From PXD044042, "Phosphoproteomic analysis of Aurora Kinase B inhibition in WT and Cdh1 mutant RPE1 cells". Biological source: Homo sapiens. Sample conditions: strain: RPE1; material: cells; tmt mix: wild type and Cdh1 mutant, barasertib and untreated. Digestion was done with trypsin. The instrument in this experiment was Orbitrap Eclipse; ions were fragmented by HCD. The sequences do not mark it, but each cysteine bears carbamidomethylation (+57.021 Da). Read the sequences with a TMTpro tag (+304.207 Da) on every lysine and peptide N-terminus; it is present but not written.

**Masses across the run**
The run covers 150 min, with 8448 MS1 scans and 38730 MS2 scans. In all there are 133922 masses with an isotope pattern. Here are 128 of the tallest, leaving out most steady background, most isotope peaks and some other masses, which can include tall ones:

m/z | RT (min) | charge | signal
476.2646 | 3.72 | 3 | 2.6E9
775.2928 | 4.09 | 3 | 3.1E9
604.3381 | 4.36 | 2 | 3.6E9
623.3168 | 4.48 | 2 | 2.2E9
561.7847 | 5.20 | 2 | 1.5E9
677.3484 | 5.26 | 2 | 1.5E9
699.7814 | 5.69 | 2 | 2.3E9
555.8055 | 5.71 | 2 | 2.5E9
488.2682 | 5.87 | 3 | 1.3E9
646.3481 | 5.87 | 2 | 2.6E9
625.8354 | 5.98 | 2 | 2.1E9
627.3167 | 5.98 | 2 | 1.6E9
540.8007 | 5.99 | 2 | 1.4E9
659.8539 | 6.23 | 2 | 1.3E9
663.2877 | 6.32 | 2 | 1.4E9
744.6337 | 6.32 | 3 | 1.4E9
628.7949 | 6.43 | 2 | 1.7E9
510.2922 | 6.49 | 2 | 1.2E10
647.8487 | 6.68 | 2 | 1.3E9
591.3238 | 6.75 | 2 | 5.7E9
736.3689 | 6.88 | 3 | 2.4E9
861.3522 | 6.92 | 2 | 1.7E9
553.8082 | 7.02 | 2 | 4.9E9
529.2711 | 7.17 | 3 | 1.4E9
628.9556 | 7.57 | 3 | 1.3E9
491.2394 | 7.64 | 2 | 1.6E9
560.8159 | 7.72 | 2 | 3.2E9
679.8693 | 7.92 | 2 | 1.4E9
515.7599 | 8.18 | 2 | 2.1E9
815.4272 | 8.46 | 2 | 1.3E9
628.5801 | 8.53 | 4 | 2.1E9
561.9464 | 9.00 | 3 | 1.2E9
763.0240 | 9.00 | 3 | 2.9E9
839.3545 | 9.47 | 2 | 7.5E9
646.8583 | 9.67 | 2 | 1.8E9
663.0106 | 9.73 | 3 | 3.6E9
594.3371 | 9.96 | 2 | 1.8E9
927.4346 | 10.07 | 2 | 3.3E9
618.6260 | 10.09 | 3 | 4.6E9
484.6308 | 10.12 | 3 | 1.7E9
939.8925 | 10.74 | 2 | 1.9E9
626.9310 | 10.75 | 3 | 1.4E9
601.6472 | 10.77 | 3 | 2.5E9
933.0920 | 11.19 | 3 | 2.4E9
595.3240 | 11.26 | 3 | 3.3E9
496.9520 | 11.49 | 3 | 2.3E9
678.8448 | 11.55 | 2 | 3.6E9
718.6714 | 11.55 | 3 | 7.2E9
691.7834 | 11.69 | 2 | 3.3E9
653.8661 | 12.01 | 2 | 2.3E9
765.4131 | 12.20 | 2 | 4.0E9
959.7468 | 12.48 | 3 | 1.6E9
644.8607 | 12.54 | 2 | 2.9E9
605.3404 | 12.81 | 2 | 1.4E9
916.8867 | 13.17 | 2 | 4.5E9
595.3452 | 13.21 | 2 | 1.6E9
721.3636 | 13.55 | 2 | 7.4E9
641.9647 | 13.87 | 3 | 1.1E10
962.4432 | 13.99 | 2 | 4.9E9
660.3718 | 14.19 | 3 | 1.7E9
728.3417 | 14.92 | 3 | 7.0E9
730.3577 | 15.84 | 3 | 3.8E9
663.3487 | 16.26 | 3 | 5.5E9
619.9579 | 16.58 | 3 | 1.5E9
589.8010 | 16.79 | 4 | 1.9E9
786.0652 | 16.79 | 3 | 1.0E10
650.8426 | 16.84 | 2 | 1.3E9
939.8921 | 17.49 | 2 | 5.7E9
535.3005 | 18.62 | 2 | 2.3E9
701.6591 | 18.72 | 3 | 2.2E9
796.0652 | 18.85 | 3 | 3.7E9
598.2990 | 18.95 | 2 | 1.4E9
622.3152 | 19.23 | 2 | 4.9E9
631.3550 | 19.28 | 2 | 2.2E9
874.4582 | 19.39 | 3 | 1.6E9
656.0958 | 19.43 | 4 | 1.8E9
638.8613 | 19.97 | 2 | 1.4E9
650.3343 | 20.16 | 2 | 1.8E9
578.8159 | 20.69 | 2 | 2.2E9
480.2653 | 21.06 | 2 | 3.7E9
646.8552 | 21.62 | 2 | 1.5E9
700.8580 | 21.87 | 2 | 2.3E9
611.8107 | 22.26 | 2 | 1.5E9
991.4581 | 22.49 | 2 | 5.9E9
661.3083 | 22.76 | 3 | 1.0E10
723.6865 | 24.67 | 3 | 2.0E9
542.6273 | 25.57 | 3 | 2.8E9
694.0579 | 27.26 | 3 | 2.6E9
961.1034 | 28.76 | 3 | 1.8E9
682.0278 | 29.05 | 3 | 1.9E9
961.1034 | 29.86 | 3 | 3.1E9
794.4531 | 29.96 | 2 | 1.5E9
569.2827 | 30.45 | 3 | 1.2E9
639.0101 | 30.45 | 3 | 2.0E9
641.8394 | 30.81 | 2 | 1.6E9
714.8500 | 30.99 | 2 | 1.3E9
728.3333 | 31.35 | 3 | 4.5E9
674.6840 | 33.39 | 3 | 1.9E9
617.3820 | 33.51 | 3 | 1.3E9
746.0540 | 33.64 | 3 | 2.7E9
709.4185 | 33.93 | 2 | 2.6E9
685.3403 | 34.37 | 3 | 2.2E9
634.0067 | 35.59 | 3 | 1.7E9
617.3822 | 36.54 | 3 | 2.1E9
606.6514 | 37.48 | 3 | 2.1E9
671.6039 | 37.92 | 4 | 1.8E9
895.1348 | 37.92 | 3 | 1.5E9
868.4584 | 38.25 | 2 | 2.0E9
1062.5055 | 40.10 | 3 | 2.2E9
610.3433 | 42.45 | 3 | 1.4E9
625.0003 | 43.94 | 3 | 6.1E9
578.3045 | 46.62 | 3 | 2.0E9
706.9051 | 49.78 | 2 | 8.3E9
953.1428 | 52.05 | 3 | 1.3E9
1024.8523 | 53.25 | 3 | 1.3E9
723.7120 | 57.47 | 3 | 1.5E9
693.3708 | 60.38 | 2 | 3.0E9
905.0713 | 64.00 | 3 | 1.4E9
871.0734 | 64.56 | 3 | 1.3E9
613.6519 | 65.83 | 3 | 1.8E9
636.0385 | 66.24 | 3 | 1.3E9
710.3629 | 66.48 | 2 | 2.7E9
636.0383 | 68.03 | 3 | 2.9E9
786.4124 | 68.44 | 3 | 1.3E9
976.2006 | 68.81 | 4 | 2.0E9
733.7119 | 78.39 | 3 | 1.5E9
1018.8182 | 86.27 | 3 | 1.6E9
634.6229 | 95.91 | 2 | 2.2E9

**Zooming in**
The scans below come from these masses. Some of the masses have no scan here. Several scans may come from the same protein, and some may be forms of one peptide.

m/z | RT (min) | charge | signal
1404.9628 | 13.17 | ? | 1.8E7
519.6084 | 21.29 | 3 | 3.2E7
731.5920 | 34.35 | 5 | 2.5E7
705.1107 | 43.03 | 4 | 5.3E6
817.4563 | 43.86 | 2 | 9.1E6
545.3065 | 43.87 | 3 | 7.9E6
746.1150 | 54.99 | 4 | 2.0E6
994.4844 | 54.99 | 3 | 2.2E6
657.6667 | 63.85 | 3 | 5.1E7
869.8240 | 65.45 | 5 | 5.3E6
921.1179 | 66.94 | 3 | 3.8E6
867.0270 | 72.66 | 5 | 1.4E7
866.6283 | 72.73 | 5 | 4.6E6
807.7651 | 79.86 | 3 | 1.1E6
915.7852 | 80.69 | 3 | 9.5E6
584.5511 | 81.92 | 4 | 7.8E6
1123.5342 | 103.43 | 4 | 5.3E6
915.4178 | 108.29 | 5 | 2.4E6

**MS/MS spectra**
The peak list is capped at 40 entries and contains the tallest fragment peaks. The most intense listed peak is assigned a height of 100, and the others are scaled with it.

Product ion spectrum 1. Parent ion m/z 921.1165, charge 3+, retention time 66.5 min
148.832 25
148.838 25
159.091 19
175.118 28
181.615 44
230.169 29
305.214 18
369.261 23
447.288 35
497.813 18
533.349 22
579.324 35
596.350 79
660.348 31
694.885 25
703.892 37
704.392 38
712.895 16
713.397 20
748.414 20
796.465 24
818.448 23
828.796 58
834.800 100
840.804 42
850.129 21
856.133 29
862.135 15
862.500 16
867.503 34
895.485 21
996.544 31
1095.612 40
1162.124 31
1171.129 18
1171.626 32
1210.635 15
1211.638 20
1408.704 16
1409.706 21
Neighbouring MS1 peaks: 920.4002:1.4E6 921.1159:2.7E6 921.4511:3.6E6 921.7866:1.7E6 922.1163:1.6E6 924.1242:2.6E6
Best match: KSS[Phospho]TVSEDVEAT[Phospho]VPM[Oxidation]LQR (0.55); KS[Phospho]STVSEDVEAT[Phospho]VPM[Oxidation]LQR (0.25)
The peaks do not settle the modification site.
Protein: Volume-regulated anion channel subunit LRRC8A (LRRC8A, Q8IWT6), if the peptide is right
Peak assignments under the best match: y1 at 175.12, intact tag at 305.21, b1++ at 369.26, b3-H3PO4++ at 447.29, b4-H3PO4++ at 497.81, y5-CH4SO at 596.35, y5 at 660.35, b8-H3PO4++ at 712.90, b8-H3PO4++ 13C at 713.40

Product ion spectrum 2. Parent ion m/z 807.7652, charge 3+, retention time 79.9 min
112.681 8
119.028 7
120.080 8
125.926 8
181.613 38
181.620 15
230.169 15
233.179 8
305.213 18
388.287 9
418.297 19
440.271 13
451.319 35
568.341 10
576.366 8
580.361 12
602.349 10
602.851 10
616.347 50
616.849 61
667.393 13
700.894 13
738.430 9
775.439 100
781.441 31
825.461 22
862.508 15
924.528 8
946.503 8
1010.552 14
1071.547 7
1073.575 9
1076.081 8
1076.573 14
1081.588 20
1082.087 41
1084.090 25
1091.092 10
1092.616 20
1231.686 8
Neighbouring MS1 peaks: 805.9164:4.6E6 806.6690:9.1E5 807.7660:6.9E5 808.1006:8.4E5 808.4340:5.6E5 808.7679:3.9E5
Best match: LSAFRPWS[Phospho]PAVSASEK (0.99)
Protein: Ski oncogene (SKI, P12755)
Peak assignments: imm F at 120.08, intact tag at 305.21, b1 at 418.30, b5++ at 440.27, y1 at 451.32, b3 at 576.37, y2 at 580.36, b8-H3PO4++ at 616.35, b8-H3PO4++ 13C at 616.85, y3 at 667.39, y4 at 738.43, y5 at 825.46, b5-NH3 at 862.51, y6 at 924.53, y8 at 1092.62, b8-H3PO4 at 1231.69

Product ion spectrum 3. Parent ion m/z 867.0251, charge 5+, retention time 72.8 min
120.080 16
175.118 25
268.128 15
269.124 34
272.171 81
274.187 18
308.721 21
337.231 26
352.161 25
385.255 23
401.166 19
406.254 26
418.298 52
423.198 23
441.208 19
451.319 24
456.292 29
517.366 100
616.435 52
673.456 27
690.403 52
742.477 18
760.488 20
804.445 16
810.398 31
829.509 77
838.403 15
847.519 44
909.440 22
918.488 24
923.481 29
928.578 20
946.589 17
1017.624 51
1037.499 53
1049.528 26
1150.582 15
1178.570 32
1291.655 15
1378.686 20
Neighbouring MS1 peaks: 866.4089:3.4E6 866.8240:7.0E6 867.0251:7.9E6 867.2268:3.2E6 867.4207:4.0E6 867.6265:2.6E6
Best match: IVVGSSVAPGNTAPSPSSPTS[Phospho]PTSDATTSLEMNNPHAIPR as its M+2 isotope (0.20); IVVGSSVAPGNTAPS[Phospho]PSSPTSPTSDATTSLEMNNPHAIPR as its M+2 isotope (0.20); IVVGSSVAPGNTAPSPSS[Phospho]PTSPTSDATTSLEMNNPHAIPR as its M+2 isotope (0.20); IVVGSSVAPGNTAPSPSSPTSPTS[Phospho]DATTSLEMNNPHAIPR as its M+2 isotope (0.05)
The peaks do not settle the modification site.
Protein: Protein numb homolog (NUMB, P49757), if the peptide is right
Peak assignments under the best match: y1 at 175.12, internal PGN at 269.12, y2 at 272.17, y3 at 385.26, internal PTSD at 401.17, b1 at 418.30, internal PGNTA at 441.21, y4 at 456.29, b2 at 517.37, b3 at 616.44, b4 at 673.46, y6 at 690.40, b5-H2O at 742.48, b5 at 760.49, y7 at 804.45, b6-H2O at 829.51, b6 at 847.52, y8 at 918.49, b7-H2O at 928.58, b7 at 946.59, b8 at 1017.62, y9 at 1049.53, y10 at 1178.57, y11 at 1291.66, y12 at 1378.69

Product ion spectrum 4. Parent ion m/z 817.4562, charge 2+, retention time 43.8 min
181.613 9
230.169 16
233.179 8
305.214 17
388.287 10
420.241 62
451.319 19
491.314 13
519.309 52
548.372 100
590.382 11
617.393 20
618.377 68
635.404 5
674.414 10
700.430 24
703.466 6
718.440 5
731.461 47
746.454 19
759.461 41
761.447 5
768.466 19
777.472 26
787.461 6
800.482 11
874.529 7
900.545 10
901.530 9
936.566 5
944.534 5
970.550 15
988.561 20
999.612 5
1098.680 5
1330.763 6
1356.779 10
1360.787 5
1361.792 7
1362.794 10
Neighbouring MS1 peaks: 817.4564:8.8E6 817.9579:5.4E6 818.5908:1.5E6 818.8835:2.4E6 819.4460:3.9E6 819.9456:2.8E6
Best match: DVVLST[Phospho]SPK (0.45); DVVLSTS[Phospho]PK (0.35); DVVLS[Phospho]TSPK (0.20)
The peaks do not settle the modification site.
Protein: Ubiquitin carboxyl-terminal hydrolase 36 (USP36, Q9P275)
Peak assignments under the best match: intact tag at 305.21, b1 at 420.24, y1 at 451.32, a2 at 491.31, b2 at 519.31, y2 at 548.37, a3 at 590.38, y3-H2O at 617.39, b3 at 618.38, y3 at 635.40, a4 at 703.47, y4-H3PO4 at 718.44, b4 at 731.46, prec-H3PO4++ at 768.47, b5-H2O at 800.48, b6-H3PO4 at 901.53, b7-H3PO4 at 988.56

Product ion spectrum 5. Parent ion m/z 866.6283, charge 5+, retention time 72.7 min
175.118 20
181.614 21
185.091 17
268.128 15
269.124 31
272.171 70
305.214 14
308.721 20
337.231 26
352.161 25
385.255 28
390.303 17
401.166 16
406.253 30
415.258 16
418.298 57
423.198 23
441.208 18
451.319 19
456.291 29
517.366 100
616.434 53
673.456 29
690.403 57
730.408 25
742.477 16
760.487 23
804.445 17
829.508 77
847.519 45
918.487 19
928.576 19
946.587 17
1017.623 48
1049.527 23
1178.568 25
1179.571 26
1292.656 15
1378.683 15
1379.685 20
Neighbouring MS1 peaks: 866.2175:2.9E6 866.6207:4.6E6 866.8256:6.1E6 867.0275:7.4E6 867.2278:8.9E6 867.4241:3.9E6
Best match: IVVGSSVAPGNTAPSPSSPTS[Phospho]PTSDATTSLEMNNPHAIPR (0.20); IVVGSSVAPGNTAPS[Phospho]PSSPTSPTSDATTSLEMNNPHAIPR (0.20); IVVGSSVAPGNTAPSPSS[Phospho]PTSPTSDATTSLEMNNPHAIPR (0.20); IVVGSSVAPGNTAPSPSSPTSPTS[Phospho]DATTSLEMNNPHAIPR (0.05)
The peaks do not settle the modification site.
Protein: Protein numb homolog (NUMB, P49757), if the peptide is right
Peak assignments under the best match: y1 at 175.12, internal PS at 185.09, internal PGN at 269.12, y2 at 272.17, intact tag at 305.21, y3 at 385.26, a1 at 390.30, internal PTSD at 401.17, b1 at 418.30, internal PGNTA at 441.21, y4 at 456.29, b2 at 517.37, b3 at 616.43, b4 at 673.46, y6 at 690.40, b5-H2O at 742.48, b5 at 760.49, y7 at 804.45, b6-H2O at 829.51, b6 at 847.52, y8 at 918.49, b7-H2O at 928.58, b7 at 946.59, b8 at 1017.62, y9 at 1049.53, y10 at 1178.57, y10 13C at 1179.57, y12 at 1378.68, y12 13C at 1379.69

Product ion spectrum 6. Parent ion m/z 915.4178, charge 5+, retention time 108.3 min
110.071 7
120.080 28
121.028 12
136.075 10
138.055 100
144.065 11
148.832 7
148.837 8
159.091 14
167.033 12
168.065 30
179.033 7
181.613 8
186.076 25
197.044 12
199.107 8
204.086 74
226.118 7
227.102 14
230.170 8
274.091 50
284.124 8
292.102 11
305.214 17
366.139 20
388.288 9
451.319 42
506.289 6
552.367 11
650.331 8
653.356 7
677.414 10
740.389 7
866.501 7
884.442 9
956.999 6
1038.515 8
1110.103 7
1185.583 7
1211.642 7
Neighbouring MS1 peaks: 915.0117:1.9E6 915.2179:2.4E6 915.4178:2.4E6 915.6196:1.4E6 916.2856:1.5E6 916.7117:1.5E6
Best match: SNFSSGPGFPEYGYPADTVWPAMEQVSS[Phospho]RPTS[Phospho]PEK as its M+2 isotope (0.10); SNFSSGPGFPEYGYPADTVWPAMEQVSSRPT[Phospho]S[Phospho]PEK as its M+2 isotope (0.10); SNFSSGPGFPEYGYPADTVWPAMEQVS[Phospho]SRPTS[Phospho]PEK as its M+2 isotope (0.10); SNFSSGPGFPEYGYPADT[Phospho]VWPAMEQVSSRPTS[Phospho]PEK as its M+2 isotope (0.05)
The peaks do not settle the modification site.
Protein: Protein transport protein Sec16A (SEC16A, O15027), if the peptide is right
Peak assignments under the best match: imm F at 120.08, imm Y at 136.08, imm W at 159.09, internal PAD at 284.12, intact tag at 305.21, y1 at 451.32, b2 at 506.29, b3 at 653.36, y3 at 677.41, b4 at 740.39, b6 at 884.44, b8 at 1038.52, b9 at 1185.58

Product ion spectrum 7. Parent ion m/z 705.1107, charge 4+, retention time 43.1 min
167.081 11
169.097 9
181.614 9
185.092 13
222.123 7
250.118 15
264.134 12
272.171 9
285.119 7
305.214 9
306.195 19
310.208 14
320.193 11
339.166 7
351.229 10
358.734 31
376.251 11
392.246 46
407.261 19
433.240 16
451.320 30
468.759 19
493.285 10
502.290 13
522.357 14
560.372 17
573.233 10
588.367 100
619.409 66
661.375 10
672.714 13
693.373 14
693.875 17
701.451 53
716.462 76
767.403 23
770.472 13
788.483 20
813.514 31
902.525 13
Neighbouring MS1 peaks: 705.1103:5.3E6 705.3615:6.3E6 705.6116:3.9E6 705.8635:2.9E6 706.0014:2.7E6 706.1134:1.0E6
Best match: SPVLSNTTTEPASTM[Oxidation]S[Phospho]PPPAK (0.60); SPVLSNTTTEPAS[Phospho]TM[Oxidation]SPPPAK (0.15); SPVLSNTTTEPAST[Phospho]M[Oxidation]SPPPAK (0.10)
The peaks do not settle the modification site.
Protein: Ubiquitin carboxyl-terminal hydrolase 36 (USP36, Q9P275)
Peak assignments under the best match: internal PA at 169.10, intact tag at 305.21, y3++ at 310.21, y4++ at 358.73, b1 at 392.25, y5++ at 407.26, y1 at 451.32, y2 at 522.36, a3 at 560.37, b3 at 588.37, y3 at 619.41, y11-H3PO4++ at 693.37, y11-H3PO4++ 13C at 693.88, b4 at 701.45, y4 at 716.46, b5-H2O at 770.47, b5 at 788.48, y5 at 813.51, b6 at 902.53

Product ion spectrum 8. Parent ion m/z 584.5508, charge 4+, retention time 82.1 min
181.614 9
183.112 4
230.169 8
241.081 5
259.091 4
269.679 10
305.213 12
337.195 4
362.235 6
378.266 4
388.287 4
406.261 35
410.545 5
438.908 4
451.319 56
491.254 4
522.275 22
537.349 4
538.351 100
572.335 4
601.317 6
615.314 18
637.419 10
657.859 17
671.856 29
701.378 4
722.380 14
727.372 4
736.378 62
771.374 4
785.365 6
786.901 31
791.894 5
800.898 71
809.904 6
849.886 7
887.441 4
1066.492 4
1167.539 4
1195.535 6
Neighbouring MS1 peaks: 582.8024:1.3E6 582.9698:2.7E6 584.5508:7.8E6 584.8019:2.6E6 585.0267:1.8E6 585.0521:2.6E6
Best match: TPS[Phospho]EADRWLEEVSK (0.98)
Protein: Protein numb homolog (NUMB, P49757)
Peak assignments: internal EE-H2O at 241.08, internal EE at 259.09, y2++ at 269.68, intact tag at 305.21, a1 at 378.27, b1 at 406.26, y1 at 451.32, b7-H3PO4++ at 522.28, y2 at 538.35, b3-H3PO4 at 572.34, b8-H3PO4++ at 615.31, y3 at 637.42, b9-H3PO4++ at 671.86, b4-H3PO4 at 701.38, b10-H3PO4++ at 736.38, b10++ at 785.37, b11-H3PO4++ at 800.90, b11++ at 849.89, b6-H3PO4 at 887.44

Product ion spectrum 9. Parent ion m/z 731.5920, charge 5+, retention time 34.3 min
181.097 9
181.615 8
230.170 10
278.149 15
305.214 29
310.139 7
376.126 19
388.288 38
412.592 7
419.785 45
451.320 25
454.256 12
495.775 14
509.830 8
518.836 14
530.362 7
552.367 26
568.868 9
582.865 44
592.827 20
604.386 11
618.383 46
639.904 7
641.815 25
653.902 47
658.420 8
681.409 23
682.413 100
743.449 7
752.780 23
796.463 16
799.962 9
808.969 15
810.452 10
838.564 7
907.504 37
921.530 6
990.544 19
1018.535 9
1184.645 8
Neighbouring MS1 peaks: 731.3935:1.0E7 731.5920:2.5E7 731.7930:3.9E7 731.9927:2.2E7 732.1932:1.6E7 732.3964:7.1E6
Best match: TKPTQAAGPSS[Phospho]PQKPPT[Phospho]PEETK (0.85); TKPTQAAGPS[Phospho]SPQKPPT[Phospho]PEETK (0.15)
The peaks do not settle the modification site.
Protein: DNA repair protein XRCC1 (XRCC1, P18887)
Peak assignments under the best match: intact tag at 305.21, internal PPT[Phospho] at 376.13, b2++ at 419.79, y1 at 451.32, y5++ at 454.26, y6-H3PO4++ at 495.78, b4-H2O++ at 509.83, b4++ at 518.84, internal KP at 530.36, y2 at 552.37, b5++ at 582.87, y8-H3PO4++ at 592.83, b6++ at 618.38, y8++ at 641.82, b7++ at 653.90, internal PQK at 658.42, y3 at 681.41, b8++ at 682.41, b11-H3PO4++ at 808.97, y4 at 810.45, b2 at 838.56, y5 at 907.50, y6-H3PO4 at 990.54, y8-H3PO4 at 1184.65

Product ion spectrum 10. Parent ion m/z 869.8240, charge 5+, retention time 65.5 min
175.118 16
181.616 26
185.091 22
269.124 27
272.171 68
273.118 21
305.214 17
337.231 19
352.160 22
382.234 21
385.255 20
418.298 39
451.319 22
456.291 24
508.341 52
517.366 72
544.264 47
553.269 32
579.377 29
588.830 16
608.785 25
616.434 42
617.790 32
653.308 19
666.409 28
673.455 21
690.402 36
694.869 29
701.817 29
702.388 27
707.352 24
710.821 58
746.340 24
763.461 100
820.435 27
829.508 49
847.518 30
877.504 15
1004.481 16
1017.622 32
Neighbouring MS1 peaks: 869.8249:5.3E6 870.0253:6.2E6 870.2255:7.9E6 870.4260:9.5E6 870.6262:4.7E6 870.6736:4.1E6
Best match: IVVGSSVAPGNTAPS[Phospho]PSSPTSPTSDATTSLEM[Oxidation]NNPHAIPR (0.20); IVVGSSVAPGNTAPSPSS[Phospho]PTSPTSDATTSLEM[Oxidation]NNPHAIPR (0.20); IVVGSSVAPGNTAPSPSSPTS[Phospho]PTSDATTSLEM[Oxidation]NNPHAIPR (0.20); IVVGSSVAPGNTAPSPSSPTSPTSDATTS[Phospho]LEM[Oxidation]NNPHAIPR (0.05)
The peaks do not settle the modification site.
Protein: Protein numb homolog (NUMB, P49757), if the peptide is right
Peak assignments under the best match: y1 at 175.12, internal PGN at 269.12, y2 at 272.17, internal GNT at 273.12, intact tag at 305.21, y3 at 385.26, b1 at 418.30, y4 at 456.29, b2 at 517.37, b3 at 616.43, b4 at 673.46, y6 at 690.40, b6-H2O at 829.51, b6 at 847.52, b8 at 1017.62

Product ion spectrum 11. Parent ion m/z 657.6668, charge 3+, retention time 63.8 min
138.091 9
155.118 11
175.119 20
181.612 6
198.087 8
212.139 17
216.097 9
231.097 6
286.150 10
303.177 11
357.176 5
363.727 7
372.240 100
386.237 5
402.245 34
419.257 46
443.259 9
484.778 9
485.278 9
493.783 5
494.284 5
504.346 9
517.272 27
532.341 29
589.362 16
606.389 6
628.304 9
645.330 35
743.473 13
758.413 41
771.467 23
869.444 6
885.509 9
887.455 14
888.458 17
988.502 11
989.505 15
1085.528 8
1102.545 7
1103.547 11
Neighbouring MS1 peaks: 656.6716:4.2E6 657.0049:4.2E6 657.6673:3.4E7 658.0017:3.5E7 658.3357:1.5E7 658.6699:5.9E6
Best match: NLGS[Phospho]INTELQDVQR (0.99)
Protein: Vesicle-trafficking protein SEC22b (SEC22B, O75396)
Peak assignments: y1 at 175.12, internal NT-H2O at 198.09, internal NT at 216.10, internal TE at 231.10, y2-NH3 at 286.15, y2 at 303.18, internal LQD at 357.18, y3 at 402.25, b1 at 419.26, a2 at 504.35, y4 at 517.27, b2 at 532.34, b3 at 589.36, y5-NH3 at 628.30, y5 at 645.33, y6 at 758.41, b5-H3PO4 at 771.47, b5 at 869.44, b6-H3PO4 at 885.51, y7 at 887.46, y8 at 988.50, y9-NH3 at 1085.53, y9 at 1102.55

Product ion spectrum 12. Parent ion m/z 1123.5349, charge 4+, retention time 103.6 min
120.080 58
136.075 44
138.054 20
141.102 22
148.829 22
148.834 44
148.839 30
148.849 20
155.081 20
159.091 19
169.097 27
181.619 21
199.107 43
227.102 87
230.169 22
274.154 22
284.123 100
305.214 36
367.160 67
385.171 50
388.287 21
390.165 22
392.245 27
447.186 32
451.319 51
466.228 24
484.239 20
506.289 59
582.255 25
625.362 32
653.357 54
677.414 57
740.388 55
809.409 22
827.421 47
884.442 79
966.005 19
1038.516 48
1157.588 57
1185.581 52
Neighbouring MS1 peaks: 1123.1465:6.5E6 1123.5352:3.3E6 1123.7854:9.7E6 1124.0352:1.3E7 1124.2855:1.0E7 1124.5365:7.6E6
Best match: SNFSSGPGFPEYGYPADTVWPAMEQVSSRPTS[Phospho]PEK (0.65); SNFSSGPGFPEYGYPADTVWPAMEQVS[Phospho]SRPTSPEK (0.05); SNFSSGPGFPEYGYPADTVWPAMEQVSS[Phospho]RPTSPEK (0.05)
The peaks do not settle the modification site.
Protein: Protein transport protein Sec16A (SEC16A, O15027), if the peptide is right
Peak assignments under the best match: imm F at 120.08, imm Y at 136.08, internal PA-CO at 141.10, internal GP at 155.08, imm W at 159.09, internal PA at 169.10, internal PT at 199.11, internal PE at 227.10, internal PAD at 284.12, intact tag at 305.21, internal PADT at 385.17, internal PEY at 390.17, b1 at 392.25, internal PEYG at 447.19, y1 at 451.32, internal PADTV at 484.24, b2 at 506.29, a3 at 625.36, b3 at 653.36, y3 at 677.41, b4 at 740.39, b5-H2O at 809.41, b5 at 827.42, b6 at 884.44, b8 at 1038.52, a9 at 1157.59, b9 at 1185.58

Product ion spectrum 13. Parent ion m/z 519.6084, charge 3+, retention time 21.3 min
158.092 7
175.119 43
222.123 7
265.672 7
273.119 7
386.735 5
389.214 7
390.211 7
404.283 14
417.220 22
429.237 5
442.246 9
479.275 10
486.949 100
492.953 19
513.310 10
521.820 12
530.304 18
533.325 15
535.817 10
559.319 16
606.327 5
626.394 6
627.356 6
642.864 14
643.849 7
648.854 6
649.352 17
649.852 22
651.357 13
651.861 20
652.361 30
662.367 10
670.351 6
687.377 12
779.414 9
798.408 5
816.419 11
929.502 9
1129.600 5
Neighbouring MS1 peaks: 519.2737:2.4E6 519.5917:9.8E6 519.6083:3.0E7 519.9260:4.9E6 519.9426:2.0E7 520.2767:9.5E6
Best match: S[Phospho]RIEQGIVDR (0.99)
Protein: Volume-regulated anion channel subunit LRRC8A (LRRC8A, Q8IWT6)
Peak assignments: y1-NH3 at 158.09, y1 at 175.12, b2-H3PO4++ at 265.67, y2-NH3 at 273.12, b4-H3PO4++ at 386.74, y3 at 389.21, b6-H3PO4++ at 479.28, prec-H3PO4+++ at 486.95, b7-H3PO4++ at 535.82, y5 at 559.32, b9-H3PO4++ at 642.86, y6-NH3 at 670.35, y6 at 687.38, y7-H2O at 798.41, y7 at 816.42, y8 at 929.50

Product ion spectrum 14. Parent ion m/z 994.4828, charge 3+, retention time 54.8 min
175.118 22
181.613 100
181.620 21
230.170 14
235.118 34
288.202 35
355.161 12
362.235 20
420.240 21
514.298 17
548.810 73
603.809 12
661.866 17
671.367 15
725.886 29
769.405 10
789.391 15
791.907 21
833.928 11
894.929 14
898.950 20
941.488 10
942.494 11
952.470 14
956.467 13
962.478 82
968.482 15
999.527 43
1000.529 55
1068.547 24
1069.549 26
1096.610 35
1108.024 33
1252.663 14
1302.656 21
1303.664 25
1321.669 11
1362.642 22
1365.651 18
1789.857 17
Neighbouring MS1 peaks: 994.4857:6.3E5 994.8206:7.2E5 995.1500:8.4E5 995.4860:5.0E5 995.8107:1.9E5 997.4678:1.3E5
Best match: DKEDPQEMPHS[Phospho]PLGSMPEIR (0.99)
Protein: Sp110 nuclear body protein (SP110, Q9HB58)
Peak assignments: y1 at 175.12, y2 at 288.20, internal PQE at 355.16, b1 at 420.24, y4 at 514.30, b4++ at 548.81, b7++ at 725.89, y7 at 789.39, y9 at 999.53, y10-H3PO4 at 1068.55, y10-H3PO4 13C at 1069.55, b4 at 1096.61, y12-H3PO4 at 1302.66, y12-H3PO4 13C at 1303.66

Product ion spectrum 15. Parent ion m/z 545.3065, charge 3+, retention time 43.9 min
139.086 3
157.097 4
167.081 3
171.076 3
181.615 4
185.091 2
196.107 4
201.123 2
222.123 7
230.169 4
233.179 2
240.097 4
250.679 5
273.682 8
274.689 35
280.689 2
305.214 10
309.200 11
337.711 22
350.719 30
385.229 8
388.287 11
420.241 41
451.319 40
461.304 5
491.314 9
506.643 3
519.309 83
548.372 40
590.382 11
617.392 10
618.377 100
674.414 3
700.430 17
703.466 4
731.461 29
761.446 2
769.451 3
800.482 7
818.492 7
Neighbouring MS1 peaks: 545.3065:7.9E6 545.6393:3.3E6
Best match: DVVLSTS[Phospho]PK (0.98)
Protein: Ubiquitin carboxyl-terminal hydrolase 36 (USP36, Q9P275)
Peak assignments: internal LS at 201.12, y2++ at 274.69, intact tag at 305.21, y3-H3PO4++ at 309.20, b1 at 420.24, y1 at 451.32, a2 at 491.31, b2 at 519.31, y2 at 548.37, a3 at 590.38, y3-H3PO4 at 617.39, b3 at 618.38, a4 at 703.47, b4 at 731.46, b5-H2O at 800.48, b5 at 818.49

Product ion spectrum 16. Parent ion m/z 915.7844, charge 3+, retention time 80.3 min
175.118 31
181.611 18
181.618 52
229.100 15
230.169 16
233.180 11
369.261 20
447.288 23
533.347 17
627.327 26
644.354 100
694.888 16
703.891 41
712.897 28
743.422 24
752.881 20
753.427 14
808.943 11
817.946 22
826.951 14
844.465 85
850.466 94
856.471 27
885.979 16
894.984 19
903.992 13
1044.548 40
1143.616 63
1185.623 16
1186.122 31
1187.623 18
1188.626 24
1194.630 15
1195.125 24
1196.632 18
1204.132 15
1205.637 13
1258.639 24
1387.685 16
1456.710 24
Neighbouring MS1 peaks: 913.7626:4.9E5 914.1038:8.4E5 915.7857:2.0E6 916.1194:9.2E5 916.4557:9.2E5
Best match: KSS[Phospho]TVS[Phospho]EDVEATVPMLQR (0.65); KS[Phospho]STVS[Phospho]EDVEATVPMLQR (0.25)
The peaks do not settle the modification site.
Protein: Volume-regulated anion channel subunit LRRC8A (LRRC8A, Q8IWT6)
Peak assignments under the best match: y1 at 175.12, internal PM at 229.10, b1++ at 369.26, b3-H3PO4++ at 447.29, y5-NH3 at 627.33, y5 at 644.35, y6 at 743.42, b8-H3PO4++ at 752.88, y7 at 844.47, y9 at 1044.55, y10 at 1143.62, y11 at 1258.64, y12 at 1387.69, y13-H3PO4 at 1456.71

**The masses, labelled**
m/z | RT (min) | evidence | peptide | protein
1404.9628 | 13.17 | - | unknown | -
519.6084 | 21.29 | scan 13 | S[Phospho]RIEQGIVDR | LRRC8A
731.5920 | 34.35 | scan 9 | TKPTQAAGPSS[Phospho]PQKPPT[Phospho]PEETK (site uncertain) | XRCC1
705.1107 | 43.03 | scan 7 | SPVLSNTTTEPASTM[Oxidation]S[Phospho]PPPAK (site uncertain) | USP36
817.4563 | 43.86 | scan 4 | DVVLST[Phospho]SPK (site uncertain) | USP36
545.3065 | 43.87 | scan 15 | DVVLSTS[Phospho]PK | USP36
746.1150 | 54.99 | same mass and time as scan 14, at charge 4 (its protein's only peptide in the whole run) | DKEDPQEMPHS[Phospho]PLGSMPEIR | SP110 (rests on one peptide)
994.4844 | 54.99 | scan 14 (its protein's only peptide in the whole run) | DKEDPQEMPHS[Phospho]PLGSMPEIR | SP110 (rests on one peptide)
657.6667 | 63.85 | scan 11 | NLGS[Phospho]INTELQDVQR | SEC22B
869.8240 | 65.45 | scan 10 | IVVGSSVAPGNTAPS[Phospho]PSSPTSPTSDATTSLEM[Oxidation]NNPHAIPR (only a guess) | NUMB, if the peptide is right
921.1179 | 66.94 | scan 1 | KSS[Phospho]TVSEDVEAT[Phospho]VPM[Oxidation]LQR (uncertain) | LRRC8A, if the peptide is right
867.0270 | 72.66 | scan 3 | IVVGSSVAPGNTAPSPSSPTS[Phospho]PTSDATTSLEMNNPHAIPR as its M+2 isotope (only a guess) | NUMB, if the peptide is right
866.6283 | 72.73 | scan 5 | IVVGSSVAPGNTAPSPSSPTS[Phospho]PTSDATTSLEMNNPHAIPR (only a guess) | NUMB, if the peptide is right
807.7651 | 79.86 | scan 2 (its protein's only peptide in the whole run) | LSAFRPWS[Phospho]PAVSASEK | SKI (rests on one peptide)
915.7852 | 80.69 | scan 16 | KSS[Phospho]TVS[Phospho]EDVEATVPMLQR (site uncertain) | LRRC8A
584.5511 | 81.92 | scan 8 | TPS[Phospho]EADRWLEEVSK | NUMB
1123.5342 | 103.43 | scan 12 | SNFSSGPGFPEYGYPADTVWPAMEQVSSRPTS[Phospho]PEK (uncertain) | SEC16A, if the peptide is right
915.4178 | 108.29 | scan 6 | SNFSSGPGFPEYGYPADTVWPAMEQVSS[Phospho]RPTS[Phospho]PEK as its M+2 isotope (only a guess) | SEC16A, if the peptide is right

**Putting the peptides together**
- Scans 4, 7 and 15: 2 peptides of Ubiquitin carboxyl-terminal hydrolase 36 (USP36, Q9P275). These scans cover residues 576-584 and 667-687 of its 1123 residues.
- Scans 13 and 16: 2 peptides of Volume-regulated anion channel subunit LRRC8A (LRRC8A, Q8IWT6). These scans cover residues 197-214 and 217-226 of its 810 residues. Scan 1 may belong here too.